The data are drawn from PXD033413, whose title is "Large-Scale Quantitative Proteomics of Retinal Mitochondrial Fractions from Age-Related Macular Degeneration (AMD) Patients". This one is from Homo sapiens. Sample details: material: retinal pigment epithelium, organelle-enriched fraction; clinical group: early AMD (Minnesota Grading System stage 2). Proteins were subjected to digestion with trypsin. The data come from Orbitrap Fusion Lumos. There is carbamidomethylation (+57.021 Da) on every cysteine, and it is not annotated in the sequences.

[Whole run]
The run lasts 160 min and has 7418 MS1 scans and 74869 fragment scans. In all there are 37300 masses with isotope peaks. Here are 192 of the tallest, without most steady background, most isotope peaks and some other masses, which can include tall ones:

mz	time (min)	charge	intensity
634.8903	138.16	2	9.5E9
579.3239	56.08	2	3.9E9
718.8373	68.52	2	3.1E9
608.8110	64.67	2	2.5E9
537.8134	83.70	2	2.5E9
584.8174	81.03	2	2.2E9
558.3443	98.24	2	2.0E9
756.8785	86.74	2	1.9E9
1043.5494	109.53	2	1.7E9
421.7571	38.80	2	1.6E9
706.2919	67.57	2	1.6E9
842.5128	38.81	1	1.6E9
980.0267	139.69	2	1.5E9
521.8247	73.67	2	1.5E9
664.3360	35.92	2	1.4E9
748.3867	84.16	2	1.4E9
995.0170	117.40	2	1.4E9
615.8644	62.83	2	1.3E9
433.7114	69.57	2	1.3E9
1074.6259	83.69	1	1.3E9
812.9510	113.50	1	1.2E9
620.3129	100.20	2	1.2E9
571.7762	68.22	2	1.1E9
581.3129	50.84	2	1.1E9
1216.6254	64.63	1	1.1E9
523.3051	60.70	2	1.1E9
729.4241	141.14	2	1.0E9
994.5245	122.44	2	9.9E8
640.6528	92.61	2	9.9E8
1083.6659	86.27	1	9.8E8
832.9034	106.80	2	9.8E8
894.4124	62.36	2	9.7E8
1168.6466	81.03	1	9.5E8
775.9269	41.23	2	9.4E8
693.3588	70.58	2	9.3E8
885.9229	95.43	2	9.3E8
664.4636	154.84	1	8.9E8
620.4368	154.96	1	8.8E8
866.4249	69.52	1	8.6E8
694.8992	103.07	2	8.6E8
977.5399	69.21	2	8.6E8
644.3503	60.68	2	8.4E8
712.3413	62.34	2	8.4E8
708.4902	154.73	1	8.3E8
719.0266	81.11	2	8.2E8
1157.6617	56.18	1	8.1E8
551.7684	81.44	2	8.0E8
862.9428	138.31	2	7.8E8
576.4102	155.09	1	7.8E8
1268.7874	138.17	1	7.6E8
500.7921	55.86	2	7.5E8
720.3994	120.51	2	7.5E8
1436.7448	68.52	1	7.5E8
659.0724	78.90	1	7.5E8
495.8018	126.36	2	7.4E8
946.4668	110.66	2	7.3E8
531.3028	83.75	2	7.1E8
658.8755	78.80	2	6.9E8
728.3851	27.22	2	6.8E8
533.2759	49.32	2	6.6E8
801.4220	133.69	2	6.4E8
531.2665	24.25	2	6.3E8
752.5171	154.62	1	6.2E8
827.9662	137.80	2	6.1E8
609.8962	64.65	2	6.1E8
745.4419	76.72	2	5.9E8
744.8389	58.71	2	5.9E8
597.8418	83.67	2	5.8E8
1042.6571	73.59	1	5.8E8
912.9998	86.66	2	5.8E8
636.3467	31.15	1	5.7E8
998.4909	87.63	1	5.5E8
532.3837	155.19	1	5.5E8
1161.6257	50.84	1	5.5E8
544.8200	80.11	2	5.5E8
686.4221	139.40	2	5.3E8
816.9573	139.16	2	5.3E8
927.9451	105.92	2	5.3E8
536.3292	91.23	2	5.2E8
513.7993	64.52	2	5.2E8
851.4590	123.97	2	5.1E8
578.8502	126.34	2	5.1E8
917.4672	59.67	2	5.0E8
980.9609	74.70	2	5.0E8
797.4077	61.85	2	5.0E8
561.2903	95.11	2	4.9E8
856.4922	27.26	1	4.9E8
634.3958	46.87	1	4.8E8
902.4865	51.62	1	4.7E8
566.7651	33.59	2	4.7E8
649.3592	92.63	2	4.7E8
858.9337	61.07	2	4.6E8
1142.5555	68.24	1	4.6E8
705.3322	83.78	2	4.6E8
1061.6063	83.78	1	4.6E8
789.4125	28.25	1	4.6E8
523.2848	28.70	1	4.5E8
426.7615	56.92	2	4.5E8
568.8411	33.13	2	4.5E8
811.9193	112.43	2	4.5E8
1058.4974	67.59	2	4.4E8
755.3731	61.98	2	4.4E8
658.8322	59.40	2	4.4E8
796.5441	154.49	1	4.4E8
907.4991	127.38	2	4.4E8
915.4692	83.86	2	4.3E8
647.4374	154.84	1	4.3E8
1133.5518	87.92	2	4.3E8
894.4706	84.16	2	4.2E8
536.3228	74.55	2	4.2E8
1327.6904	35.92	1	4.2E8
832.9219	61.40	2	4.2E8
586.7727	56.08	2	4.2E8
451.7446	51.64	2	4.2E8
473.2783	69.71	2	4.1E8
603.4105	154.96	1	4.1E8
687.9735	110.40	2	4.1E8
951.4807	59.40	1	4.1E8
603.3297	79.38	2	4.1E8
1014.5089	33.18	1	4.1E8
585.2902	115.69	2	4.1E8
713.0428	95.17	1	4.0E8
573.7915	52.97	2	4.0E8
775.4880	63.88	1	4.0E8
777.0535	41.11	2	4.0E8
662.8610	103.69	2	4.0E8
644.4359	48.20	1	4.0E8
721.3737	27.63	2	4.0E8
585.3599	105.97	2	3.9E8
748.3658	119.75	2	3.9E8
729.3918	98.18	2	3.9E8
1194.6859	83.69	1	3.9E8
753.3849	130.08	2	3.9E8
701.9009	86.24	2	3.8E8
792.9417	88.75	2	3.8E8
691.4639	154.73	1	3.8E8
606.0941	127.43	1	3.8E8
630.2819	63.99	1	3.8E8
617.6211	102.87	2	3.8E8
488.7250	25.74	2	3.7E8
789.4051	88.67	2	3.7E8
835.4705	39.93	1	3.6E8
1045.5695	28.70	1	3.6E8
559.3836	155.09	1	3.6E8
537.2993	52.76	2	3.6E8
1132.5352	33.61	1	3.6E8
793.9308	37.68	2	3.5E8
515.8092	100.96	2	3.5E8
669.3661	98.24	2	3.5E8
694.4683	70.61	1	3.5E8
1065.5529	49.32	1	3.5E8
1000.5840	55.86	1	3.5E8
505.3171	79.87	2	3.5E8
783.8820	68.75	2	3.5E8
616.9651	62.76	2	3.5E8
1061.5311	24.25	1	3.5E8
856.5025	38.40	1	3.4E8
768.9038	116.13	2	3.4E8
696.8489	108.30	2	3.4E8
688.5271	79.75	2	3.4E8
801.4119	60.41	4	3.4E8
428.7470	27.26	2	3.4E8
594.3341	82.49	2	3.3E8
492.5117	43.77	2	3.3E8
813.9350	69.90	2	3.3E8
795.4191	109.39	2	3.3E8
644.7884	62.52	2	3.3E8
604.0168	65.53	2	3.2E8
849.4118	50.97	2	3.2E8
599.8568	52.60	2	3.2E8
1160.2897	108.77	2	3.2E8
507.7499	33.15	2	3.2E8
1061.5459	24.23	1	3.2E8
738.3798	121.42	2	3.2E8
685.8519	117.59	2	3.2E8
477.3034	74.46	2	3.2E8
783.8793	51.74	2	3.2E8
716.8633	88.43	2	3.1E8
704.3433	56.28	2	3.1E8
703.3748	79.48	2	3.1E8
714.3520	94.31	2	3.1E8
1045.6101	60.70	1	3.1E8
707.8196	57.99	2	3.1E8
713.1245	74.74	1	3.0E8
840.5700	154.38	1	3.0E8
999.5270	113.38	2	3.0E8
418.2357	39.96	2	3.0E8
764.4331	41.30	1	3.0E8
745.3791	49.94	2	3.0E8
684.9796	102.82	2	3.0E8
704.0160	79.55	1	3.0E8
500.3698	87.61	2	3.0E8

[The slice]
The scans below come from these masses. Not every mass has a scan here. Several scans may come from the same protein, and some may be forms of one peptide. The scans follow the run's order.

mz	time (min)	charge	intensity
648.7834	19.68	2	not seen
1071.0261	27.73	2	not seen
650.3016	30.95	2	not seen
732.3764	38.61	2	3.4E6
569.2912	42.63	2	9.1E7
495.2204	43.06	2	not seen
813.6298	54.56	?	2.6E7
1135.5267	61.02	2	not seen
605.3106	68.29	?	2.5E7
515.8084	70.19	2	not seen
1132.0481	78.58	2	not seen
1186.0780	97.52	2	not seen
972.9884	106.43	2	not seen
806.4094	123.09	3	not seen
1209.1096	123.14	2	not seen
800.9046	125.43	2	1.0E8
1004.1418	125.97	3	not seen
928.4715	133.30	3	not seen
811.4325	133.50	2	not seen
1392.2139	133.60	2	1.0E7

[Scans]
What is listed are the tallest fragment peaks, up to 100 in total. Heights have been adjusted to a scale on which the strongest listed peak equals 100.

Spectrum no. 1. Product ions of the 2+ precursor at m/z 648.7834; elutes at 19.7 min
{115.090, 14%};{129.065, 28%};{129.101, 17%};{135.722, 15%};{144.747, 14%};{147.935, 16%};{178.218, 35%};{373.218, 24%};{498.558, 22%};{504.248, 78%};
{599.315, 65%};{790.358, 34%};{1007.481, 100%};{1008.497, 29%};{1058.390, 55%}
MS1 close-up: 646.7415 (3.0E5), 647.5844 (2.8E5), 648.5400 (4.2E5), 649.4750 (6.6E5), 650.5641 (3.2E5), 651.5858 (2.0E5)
Explained peaks: 373.22 [y3], 599.32 [y5], 1007.48 [y9], 504.25 [y9++]
Proposed sequence: ECPSSHPEPTR
How sure: 90%

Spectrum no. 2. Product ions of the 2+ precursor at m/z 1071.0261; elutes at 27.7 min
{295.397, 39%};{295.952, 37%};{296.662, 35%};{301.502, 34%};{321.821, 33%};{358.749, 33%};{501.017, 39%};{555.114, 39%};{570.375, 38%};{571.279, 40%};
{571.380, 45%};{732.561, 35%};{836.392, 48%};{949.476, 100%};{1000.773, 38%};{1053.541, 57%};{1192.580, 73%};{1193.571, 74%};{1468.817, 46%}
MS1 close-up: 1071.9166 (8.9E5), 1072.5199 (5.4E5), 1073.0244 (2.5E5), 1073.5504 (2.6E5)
Explained peaks: 1192.58 [y10], 571.28 [b5], 836.39 [b7], 949.48 [b8]
Proposed sequence: VVDQEQHLPEKQDTFAEK
How sure: 60%

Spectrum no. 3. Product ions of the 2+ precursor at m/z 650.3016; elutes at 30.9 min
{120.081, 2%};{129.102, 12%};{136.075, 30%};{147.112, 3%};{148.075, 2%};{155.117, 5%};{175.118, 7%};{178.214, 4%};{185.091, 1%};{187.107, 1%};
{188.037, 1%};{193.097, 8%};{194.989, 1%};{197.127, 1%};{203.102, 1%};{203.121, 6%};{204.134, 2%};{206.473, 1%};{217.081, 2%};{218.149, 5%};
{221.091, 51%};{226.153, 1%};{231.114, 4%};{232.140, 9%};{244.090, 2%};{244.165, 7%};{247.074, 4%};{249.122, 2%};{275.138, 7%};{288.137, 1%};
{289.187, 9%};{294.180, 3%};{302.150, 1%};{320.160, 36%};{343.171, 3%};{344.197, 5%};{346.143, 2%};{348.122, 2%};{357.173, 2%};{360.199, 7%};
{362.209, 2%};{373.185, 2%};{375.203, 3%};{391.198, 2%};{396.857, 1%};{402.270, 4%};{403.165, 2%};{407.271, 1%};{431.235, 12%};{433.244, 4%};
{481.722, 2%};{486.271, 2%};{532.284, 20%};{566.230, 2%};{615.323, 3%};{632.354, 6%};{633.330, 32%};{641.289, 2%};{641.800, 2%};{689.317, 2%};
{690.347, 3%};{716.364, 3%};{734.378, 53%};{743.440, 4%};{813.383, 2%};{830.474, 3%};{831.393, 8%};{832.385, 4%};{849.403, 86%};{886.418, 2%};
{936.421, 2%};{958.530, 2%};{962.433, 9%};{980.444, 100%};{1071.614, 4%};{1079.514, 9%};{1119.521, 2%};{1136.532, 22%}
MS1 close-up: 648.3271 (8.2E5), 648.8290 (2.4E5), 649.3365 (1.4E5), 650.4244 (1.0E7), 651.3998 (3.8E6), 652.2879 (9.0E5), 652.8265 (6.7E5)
Explained peaks: 175.12 [y1], 232.14 [y2], 360.20 [y3], 431.24 [y4], 532.28 [y5], 633.33 [y6], 734.38 [y7], 849.40 [y8], 980.44 [y9], 1079.51 [y10], 1136.53 [y11], 221.09 [b2], 320.16 [b3], 566.23 [b5], 343.17 [y3-NH3], 615.32 [y6-H2O], 716.36 [y7-H2O], 831.39 [y8-H2O], 832.39 [y8-NH3], 962.43 [y9-H2O], 481.72 [y9-H2O++], 302.15 [b3-H2O], 193.10 [a2], 185.09 [int(TT-H2O)], 203.10 [int(TT)], 203.12 [int(VM-CO)], 217.08 [int(DT)], 231.11 [int(VM)], 247.07 [int(MD)], 288.14 [int(GVM)], 346.14 [int(VMD)], 348.12 [int(MDT)], 403.17 [int(GVMD)], 136.08 [immonium Y]
Proposed sequence: YGVMDTTTAQGR
How sure: 99%

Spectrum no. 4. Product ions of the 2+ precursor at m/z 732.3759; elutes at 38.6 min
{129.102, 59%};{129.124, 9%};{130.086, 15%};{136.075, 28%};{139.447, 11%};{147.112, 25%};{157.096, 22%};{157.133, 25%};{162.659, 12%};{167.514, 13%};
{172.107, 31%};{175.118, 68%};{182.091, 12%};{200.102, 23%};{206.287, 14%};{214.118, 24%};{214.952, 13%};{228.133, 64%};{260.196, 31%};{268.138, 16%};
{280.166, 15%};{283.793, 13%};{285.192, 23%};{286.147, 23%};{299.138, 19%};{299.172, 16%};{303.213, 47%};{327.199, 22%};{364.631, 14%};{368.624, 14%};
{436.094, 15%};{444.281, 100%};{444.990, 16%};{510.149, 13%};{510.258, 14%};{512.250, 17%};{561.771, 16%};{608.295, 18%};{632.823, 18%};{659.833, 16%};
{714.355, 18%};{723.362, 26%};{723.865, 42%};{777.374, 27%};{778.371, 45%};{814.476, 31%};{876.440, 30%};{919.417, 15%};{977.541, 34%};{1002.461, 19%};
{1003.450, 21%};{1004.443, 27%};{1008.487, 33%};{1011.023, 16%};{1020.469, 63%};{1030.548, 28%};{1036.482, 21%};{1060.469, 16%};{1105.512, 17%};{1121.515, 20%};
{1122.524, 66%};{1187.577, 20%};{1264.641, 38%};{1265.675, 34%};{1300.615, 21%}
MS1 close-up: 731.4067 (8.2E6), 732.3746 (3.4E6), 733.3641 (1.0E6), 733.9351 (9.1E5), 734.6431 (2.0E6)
Explained peaks: 147.11 [y1], 260.20 [y2], 444.28 [y4], 814.48 [y7], 1030.55 [y9], 1264.64 [y11], 632.82 [y11++], 200.10 [b2], 1020.47 [b9], 129.10 [y1-H2O], 130.09 [y1-NH3], 659.83 [y12-NH3++], 182.09 [b2-H2O], 1002.46 [b9-H2O], 1003.45 [b9-NH3], 1300.62 [b12-NH3], 172.11 [a2], 723.36 [prec-H2O++], 723.87 [prec-NH3++]
Proposed sequence: QASFTDVRDPSLK
How sure: 98%

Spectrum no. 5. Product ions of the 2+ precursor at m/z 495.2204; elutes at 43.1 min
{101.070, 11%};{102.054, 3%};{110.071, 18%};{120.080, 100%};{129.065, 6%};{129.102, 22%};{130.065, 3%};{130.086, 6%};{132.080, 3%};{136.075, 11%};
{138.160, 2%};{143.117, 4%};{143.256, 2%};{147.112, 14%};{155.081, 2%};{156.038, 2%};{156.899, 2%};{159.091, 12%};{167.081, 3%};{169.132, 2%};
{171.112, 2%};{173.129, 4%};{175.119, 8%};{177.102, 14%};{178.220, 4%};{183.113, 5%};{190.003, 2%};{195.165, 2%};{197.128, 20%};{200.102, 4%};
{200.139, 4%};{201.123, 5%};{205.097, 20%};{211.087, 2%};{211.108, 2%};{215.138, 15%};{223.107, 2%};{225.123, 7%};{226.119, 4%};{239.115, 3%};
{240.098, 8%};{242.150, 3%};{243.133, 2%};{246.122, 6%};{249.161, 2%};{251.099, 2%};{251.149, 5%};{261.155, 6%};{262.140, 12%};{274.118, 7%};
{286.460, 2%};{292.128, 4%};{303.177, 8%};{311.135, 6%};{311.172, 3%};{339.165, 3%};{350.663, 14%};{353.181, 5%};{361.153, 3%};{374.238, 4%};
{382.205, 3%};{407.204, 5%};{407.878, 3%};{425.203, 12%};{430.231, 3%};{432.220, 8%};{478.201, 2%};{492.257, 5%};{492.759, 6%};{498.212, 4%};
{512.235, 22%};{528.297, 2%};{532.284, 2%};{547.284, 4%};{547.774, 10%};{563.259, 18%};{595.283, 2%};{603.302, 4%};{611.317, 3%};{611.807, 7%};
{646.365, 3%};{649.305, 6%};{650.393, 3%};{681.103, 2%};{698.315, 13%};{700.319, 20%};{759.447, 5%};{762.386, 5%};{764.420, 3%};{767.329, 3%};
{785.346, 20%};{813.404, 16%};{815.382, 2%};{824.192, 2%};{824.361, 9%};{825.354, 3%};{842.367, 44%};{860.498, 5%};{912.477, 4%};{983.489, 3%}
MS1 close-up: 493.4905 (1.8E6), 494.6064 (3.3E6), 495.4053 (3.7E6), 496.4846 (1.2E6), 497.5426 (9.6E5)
Explained peaks: 147.11 [y1], 262.14 [y2], 425.20 [y3], 512.24 [y4], 698.32 [y5], 785.35 [y6], 842.37 [y7], 205.10 [b2], 292.13 [b3], 129.10 [y1-H2O], 130.09 [y1-NH3], 767.33 [y6-H2O], 824.36 [y7-H2O], 274.12 [b3-H2O], 177.10 [a2], 361.15 [int(SWS)], 120.08 [immonium F], 136.08 [immonium Y], 159.09 [immonium W]
Proposed sequence: FGSWSYDK
How sure: 99%
Probable co-eluting peptide: ELQQAVLHMEQR/3 at m/z 494.59, with 175.12 [y1], 243.13 [b2], 303.18 [y2], 432.22 [y3], 563.26 [y4], 700.32 [y5], 813.40 [y6], 912.48 [y7]

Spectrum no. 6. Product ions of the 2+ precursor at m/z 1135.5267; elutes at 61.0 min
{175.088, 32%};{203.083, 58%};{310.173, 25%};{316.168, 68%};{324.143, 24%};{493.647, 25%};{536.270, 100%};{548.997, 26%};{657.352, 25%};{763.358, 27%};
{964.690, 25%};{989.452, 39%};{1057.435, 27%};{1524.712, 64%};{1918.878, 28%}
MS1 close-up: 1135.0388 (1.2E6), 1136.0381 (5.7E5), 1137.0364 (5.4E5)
Explained peaks: 310.17 [y2], 536.27 [y4], 1524.71 [y12], 203.08 [b2], 316.17 [b3], 175.09 [a2]
Proposed sequence: MAIVESDPEEENYKVPEYK
How sure: 90%

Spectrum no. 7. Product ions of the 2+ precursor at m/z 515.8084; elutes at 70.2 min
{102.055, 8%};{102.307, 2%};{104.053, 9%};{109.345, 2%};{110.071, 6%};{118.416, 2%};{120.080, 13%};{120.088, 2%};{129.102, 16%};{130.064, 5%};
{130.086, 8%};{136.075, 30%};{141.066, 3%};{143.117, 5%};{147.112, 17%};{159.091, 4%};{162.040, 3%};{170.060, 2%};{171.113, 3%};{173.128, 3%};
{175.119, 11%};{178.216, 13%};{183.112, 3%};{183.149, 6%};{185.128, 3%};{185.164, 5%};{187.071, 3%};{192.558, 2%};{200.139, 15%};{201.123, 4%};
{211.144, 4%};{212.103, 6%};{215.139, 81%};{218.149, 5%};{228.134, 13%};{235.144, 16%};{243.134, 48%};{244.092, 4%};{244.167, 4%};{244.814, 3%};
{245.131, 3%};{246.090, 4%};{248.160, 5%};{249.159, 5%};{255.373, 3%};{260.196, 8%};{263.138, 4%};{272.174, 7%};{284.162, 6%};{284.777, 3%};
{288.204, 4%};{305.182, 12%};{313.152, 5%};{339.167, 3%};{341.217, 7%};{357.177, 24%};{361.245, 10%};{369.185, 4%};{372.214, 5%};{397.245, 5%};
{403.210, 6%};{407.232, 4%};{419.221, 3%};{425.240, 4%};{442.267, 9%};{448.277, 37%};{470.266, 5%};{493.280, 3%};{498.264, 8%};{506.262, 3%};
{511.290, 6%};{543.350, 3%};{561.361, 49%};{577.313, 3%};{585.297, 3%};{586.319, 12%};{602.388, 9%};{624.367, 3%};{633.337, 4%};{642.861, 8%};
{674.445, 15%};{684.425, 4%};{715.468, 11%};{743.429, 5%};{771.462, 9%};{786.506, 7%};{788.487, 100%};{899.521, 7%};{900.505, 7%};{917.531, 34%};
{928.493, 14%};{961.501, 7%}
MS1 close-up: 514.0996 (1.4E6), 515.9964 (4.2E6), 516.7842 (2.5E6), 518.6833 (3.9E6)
Explained peaks: 147.11 [y1], 260.20 [y2], 361.25 [y3], 448.28 [y4], 561.36 [y5], 674.45 [y6], 788.49 [y7], 917.53 [y8], 243.13 [b2], 357.18 [b3], 470.27 [b4], 129.10 [y1-H2O], 130.09 [y1-NH3], 543.35 [y5-H2O], 771.46 [y7-NH3], 899.52 [y8-H2O], 900.51 [y8-NH3], 339.17 [b3-H2O], 215.14 [a2], 442.27 [a4], 173.13 [int(IS-CO)], 183.11 [int(IS-H2O)], 200.14 [int(NI-CO)], 201.12 [int(IS)], 228.13 [int(NI)], 244.09 [int(EN)], 341.22 [int(NII)], 102.06 [immonium E]
Proposed sequence: LENIISTLK
How sure: 70%
Competing matches: IENLISTLK, probability 30%
Probable co-eluting peptide: GGMALALAVTK/2 at m/z 516.30, with 246.09 [b3], 248.16 [y2], 602.39 [y6], 715.47 [y7], 786.51 [y8]

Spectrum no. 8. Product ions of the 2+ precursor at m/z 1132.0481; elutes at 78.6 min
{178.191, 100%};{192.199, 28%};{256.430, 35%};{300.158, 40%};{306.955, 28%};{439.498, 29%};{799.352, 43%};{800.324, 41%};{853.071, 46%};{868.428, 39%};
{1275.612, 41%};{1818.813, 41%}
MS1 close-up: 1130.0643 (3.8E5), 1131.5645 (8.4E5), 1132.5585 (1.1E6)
Explained peaks: 868.43 [y15++], 300.16 [b3], 1275.61 [b11], 1818.81 [b16]
Proposed sequence: IEGLDSEMIMRPSETEINAK
How sure: 60%

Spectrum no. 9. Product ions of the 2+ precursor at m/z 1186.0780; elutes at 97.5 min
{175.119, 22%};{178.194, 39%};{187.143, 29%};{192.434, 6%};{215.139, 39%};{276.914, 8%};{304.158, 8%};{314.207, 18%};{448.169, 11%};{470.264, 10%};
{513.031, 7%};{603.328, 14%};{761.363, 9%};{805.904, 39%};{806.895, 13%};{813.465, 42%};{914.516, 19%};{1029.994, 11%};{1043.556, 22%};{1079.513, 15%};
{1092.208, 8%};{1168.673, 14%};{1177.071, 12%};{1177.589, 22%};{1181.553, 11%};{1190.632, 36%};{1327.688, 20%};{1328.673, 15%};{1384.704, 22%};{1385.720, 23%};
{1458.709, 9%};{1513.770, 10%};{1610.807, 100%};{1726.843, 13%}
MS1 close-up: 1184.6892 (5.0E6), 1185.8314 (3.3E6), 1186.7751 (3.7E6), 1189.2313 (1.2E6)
Explained peaks: 175.12 [y1], 304.16 [y2], 603.33 [y4], 813.47 [y6], 914.52 [y7], 1043.56 [y8], 1190.63 [y9], 1327.69 [y10], 1384.70 [y11], 1513.77 [y12], 1610.81 [y13], 805.90 [y13++], 215.14 [b2], 314.21 [b3], 761.36 [b8], 1181.55 [b12], 470.26 [b5-H2O], 187.14 [a2], 1177.07 [prec-H2O++], 1177.59 [prec-NH3++]
Proposed sequence: TLVSSSADPEGHFETPIWIER
How sure: 99%

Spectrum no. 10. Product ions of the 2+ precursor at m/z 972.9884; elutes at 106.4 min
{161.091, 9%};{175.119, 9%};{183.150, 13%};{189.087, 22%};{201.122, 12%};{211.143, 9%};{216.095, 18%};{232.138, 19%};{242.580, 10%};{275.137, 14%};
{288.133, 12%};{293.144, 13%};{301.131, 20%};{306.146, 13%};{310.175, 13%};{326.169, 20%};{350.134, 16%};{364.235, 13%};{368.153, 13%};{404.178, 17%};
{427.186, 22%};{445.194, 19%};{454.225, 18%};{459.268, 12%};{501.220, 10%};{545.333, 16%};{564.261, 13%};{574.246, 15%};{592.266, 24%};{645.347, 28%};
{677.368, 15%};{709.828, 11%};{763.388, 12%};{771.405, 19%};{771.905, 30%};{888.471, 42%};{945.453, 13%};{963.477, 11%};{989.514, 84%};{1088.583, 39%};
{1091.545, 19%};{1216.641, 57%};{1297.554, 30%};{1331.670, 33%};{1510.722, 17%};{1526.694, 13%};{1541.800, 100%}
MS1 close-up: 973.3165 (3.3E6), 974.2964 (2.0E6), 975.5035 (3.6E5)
Explained peaks: 175.12 [y1], 232.14 [y2], 459.27 [y4], 645.35 [y5], 888.47 [y8], 989.51 [y9], 1088.58 [y10], 1216.64 [y11], 1331.67 [y12], 1541.80 [y14], 771.41 [y14++], 189.09 [b2], 404.18 [b4], 161.09 [a2], 183.15 [int(PL-CO)], 201.12 [int(VT)], 211.14 [int(PL)], 301.13 [int(WN)], 326.17 [int(PLD)], 771.91 [y14++ M+1]
Proposed sequence: STSQPLDQVTGSVWNLGR
How sure: 99%

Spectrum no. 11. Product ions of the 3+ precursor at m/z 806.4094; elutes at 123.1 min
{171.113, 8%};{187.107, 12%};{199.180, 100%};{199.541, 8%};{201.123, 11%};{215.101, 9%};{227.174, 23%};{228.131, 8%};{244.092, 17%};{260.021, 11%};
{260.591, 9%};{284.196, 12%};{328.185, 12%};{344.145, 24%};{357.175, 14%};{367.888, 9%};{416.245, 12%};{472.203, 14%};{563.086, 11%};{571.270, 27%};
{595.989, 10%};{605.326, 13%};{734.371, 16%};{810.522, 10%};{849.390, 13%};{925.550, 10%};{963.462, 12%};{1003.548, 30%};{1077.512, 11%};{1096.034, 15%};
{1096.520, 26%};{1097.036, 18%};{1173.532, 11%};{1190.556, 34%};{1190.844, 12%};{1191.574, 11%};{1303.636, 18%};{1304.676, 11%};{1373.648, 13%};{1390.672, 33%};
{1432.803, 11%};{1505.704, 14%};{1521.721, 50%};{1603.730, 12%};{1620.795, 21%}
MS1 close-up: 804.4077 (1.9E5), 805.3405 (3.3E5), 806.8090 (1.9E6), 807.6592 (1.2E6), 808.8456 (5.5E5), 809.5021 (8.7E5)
Explained peaks: 605.33 [y5], 734.37 [y6], 849.39 [y7], 1190.56 [y10], 1303.64 [y11], 1390.67 [y12], 1521.72 [y13], 1620.80 [y14], 1096.03 [y20++], 227.17 [b2], 284.20 [b3], 1173.53 [y10-NH3], 1373.65 [y12-NH3], 199.18 [a2], 171.11 [int(LG)], 187.11 [int(DV-CO)], 201.12 [int(SL)], 215.10 [int(DV)], 244.09 [int(GAD)], 328.19 [int(LDV)], 344.15 [int(DLD)], 357.18 [int(LGAD)], 472.20 [int(NLDE)]
Proposed sequence: ILGADLDVVMSLNNLDEESNKK
How sure: 90%

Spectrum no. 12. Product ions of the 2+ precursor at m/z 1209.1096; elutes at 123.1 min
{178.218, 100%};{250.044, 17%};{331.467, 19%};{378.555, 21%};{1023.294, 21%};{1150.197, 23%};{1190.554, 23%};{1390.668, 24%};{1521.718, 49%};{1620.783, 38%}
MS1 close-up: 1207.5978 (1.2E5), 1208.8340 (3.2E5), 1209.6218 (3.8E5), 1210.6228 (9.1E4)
Same neutral mass as scan 11, in a different charge state and at about the same time. Shared peaks include that scan's y10, y12, y13 and y14.
Explained peaks: 1190.55 [y10], 1390.67 [y12], 1521.72 [y13], 1620.78 [y14]
Proposed sequence: ILGADLDVVMSLNNLDEESNKK
How sure: 60%

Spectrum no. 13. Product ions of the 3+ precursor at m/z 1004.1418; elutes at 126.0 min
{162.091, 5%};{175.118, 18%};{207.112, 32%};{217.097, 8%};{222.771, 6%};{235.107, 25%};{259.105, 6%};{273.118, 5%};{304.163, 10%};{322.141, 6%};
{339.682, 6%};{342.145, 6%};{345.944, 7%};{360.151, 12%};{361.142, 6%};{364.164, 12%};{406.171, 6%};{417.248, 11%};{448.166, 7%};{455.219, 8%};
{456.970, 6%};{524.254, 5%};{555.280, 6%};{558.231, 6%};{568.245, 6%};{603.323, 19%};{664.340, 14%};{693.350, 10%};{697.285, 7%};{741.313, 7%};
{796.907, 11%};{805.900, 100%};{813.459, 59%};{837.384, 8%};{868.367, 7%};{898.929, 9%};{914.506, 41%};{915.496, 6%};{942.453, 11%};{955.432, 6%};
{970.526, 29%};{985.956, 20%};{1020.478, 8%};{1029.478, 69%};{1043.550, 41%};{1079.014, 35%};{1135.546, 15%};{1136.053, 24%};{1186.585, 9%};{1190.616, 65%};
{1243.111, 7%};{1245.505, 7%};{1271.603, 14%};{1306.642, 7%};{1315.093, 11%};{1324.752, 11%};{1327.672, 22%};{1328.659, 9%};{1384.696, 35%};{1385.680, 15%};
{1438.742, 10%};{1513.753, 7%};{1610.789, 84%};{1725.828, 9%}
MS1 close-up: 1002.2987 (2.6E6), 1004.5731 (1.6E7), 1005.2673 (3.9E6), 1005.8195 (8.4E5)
Relative to scan 9, the neutral mass is about 639.26 Da heavier. Recurring here: that scan's y7, y8, y9, y10, y11, y12, y13 and y13++.
Explained peaks: 175.12 [y1], 304.16 [y2], 417.25 [y3], 603.32 [y4], 813.46 [y6], 914.51 [y7], 1043.55 [y8], 1190.62 [y9], 1327.67 [y10], 664.34 [y10++], 1384.70 [y11], 1513.75 [y12], 1610.79 [y13], 805.90 [y13++], 1725.83 [y14], 898.93 [y15++], 942.45 [y16++], 985.96 [y17++], 1029.48 [y18++], 1079.01 [y19++], 1135.55 [y20++], 1243.11 [y22++], 1271.60 [y23++], 235.11 [b2], 741.31 [b7], 1020.48 [y18-H2O++], 217.10 [b2-H2O], 364.16 [b3-H2O], 837.38 [b8-NH3], 207.11 [a2], 259.11 [int(SGN)], 273.12 [int(GNT)], 322.14 [int(SFS)], 360.15 [int(SGNT)], 406.17 [int(FSGN)], 1136.05 [y20++ M+1]
Proposed sequence: FSFSGNTLVSSSADPEGHFETPIWIER
How sure: 99%

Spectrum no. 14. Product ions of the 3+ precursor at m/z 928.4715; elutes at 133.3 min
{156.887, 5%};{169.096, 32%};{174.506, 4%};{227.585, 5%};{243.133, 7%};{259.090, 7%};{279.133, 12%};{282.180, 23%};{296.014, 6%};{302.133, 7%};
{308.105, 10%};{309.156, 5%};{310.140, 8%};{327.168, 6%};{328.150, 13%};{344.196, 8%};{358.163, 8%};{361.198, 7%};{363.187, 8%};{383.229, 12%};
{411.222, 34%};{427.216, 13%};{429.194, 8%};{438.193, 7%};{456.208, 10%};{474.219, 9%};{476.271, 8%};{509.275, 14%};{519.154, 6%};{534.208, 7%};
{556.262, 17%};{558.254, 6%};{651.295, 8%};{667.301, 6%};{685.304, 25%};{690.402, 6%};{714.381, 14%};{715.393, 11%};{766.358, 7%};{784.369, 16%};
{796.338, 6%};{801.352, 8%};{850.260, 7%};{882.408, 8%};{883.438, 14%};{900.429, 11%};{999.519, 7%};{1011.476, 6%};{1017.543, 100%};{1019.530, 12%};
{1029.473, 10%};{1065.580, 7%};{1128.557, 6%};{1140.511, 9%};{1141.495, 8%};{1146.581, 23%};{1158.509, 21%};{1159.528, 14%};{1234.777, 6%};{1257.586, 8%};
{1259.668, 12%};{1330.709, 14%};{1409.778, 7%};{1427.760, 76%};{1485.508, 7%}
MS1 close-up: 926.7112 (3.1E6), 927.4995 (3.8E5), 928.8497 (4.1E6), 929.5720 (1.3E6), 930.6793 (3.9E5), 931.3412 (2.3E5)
Explained peaks: 363.19 [y3], 476.27 [y4], 690.40 [y6], 1017.54 [y9], 509.28 [y9++], 1146.58 [y10], 1259.67 [y11], 1330.71 [y12], 1427.76 [y13], 714.38 [y13++], 474.22 [b5], 801.35 [b8], 900.43 [b9], 1029.47 [b10], 1158.51 [b11], 1257.59 [b12], 327.17 [b4-H2O], 456.21 [b5-H2O], 882.41 [b9-H2O], 1140.51 [b11-H2O], 169.10 [int(PA)], 243.13 [int(LE)], 259.09 [int(EE)], 282.18 [int(PAL)], 310.14 [int(TEP-H2O)], 328.15 [int(TEP)], 358.16 [int(EVE)], 411.22 [int(PALE)], 427.22 [int(PTEV)], 429.19 [int(TTEP)], 556.26 [int(PTEVE)], 685.30 [int(PTEVEE)]
Proposed sequence: AATTEPTEVEEVVPALEPTETLLSEK
How sure: 99%

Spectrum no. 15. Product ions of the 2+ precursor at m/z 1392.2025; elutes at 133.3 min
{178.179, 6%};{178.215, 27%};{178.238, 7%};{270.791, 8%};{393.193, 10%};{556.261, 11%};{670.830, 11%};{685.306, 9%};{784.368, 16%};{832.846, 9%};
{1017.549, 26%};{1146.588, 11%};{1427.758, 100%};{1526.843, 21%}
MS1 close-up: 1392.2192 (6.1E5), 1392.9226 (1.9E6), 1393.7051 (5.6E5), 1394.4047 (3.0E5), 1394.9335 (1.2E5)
The same neutral mass as scan 14, in a different charge state and at about the same time. The peaks in common include scan 14's y9, y10 and y13.
Explained peaks: 1017.55 [y9], 1146.59 [y10], 1427.76 [y13], 1526.84 [y14], 556.26 [int(PTEVE)], 685.31 [int(PTEVEE)]
Proposed sequence: AATTEPTEVEEVVPALEPTETLLSEK
How sure: 60%

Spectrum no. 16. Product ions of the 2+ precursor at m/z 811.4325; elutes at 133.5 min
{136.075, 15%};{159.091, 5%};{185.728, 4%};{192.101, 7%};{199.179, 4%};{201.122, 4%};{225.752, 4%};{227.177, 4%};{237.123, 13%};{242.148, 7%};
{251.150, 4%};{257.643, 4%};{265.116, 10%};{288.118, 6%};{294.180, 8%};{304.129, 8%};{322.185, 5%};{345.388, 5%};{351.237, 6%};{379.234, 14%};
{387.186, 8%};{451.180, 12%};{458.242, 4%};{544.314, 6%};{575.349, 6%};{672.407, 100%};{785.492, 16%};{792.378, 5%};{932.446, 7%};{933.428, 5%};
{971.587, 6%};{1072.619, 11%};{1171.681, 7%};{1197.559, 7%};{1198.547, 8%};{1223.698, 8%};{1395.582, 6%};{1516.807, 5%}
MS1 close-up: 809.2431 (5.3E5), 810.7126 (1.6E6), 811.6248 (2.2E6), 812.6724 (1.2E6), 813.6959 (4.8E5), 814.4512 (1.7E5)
Explained peaks: 294.18 [y2], 575.35 [y5], 672.41 [y6], 785.49 [y7], 1072.62 [y9], 1171.68 [y10], 265.12 [b2], 451.18 [b4], 304.13 [b3-H2O], 932.45 [b8-H2O], 237.12 [a2], 201.12 [int(VT)], 288.12 [int(TGE)], 379.23 [int(IPPA)], 387.19 [int(TGEV)], 136.08 [immonium Y], 159.09 [immonium W]
Proposed sequence: YTGEVTWIPPAIFK
How sure: 99%

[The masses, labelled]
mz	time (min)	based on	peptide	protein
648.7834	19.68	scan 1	ECPSSHPEPTR	PIK3C2A
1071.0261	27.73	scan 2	VVDQEQHLPEKQDTFAEK (uncertain)	VPS13A, if the peptide is right
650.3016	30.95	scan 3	YGVMDTTTAQGR	DHRS7B
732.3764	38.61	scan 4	QASFTDVRDPSLK	VPS13A
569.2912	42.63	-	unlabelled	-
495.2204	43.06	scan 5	FGSWSYDK	CHRNA3
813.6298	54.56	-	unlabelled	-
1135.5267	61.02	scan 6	MAIVESDPEEENYKVPEYK	VPS13A
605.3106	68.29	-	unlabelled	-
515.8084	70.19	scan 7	LENIISTLK (I or L uncertain)	VPS13A (or a close relative)
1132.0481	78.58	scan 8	IEGLDSEMIMRPSETEINAK (uncertain)	VPS13A, if the peptide is right
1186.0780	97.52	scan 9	TLVSSSADPEGHFETPIWIER	GANAB
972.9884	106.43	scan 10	STSQPLDQVTGSVWNLGR	MCEE
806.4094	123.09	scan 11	ILGADLDVVMSLNNLDEESNKK	POR
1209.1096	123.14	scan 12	ILGADLDVVMSLNNLDEESNKK (uncertain)	POR, if the peptide is right
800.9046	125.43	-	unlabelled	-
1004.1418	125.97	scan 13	FSFSGNTLVSSSADPEGHFETPIWIER	GANAB
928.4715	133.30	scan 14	AATTEPTEVEEVVPALEPTETLLSEK	BCL2L13
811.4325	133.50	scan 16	YTGEVTWIPPAIFK	CHRNA3
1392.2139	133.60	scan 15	AATTEPTEVEEVVPALEPTETLLSEK (uncertain)	BCL2L13, if the peptide is right

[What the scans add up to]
- Scans 4, 6 and 7: 3 peptides of Intermembrane lipid transfer protein VPS13A (VPS13A, Q96RL7). These scans cover residues 1414-1426, 1432-1440 and 1812-1830 of its 3174 residues. 1 of the peptides could also come from a close relative. Scans 2 and 8 may belong here too.
- Scans 5 and 16: 2 peptides of Neuronal acetylcholine receptor subunit alpha-3 (CHRNA3, P32297). These scans cover residues 143-156 and 177-184 of its 505 residues.
- Scans 9 and 13: 2 peptides of Neutral alpha-glucosidase AB (GANAB, Q14697). These scans cover residues 865-891 of its 944 residues.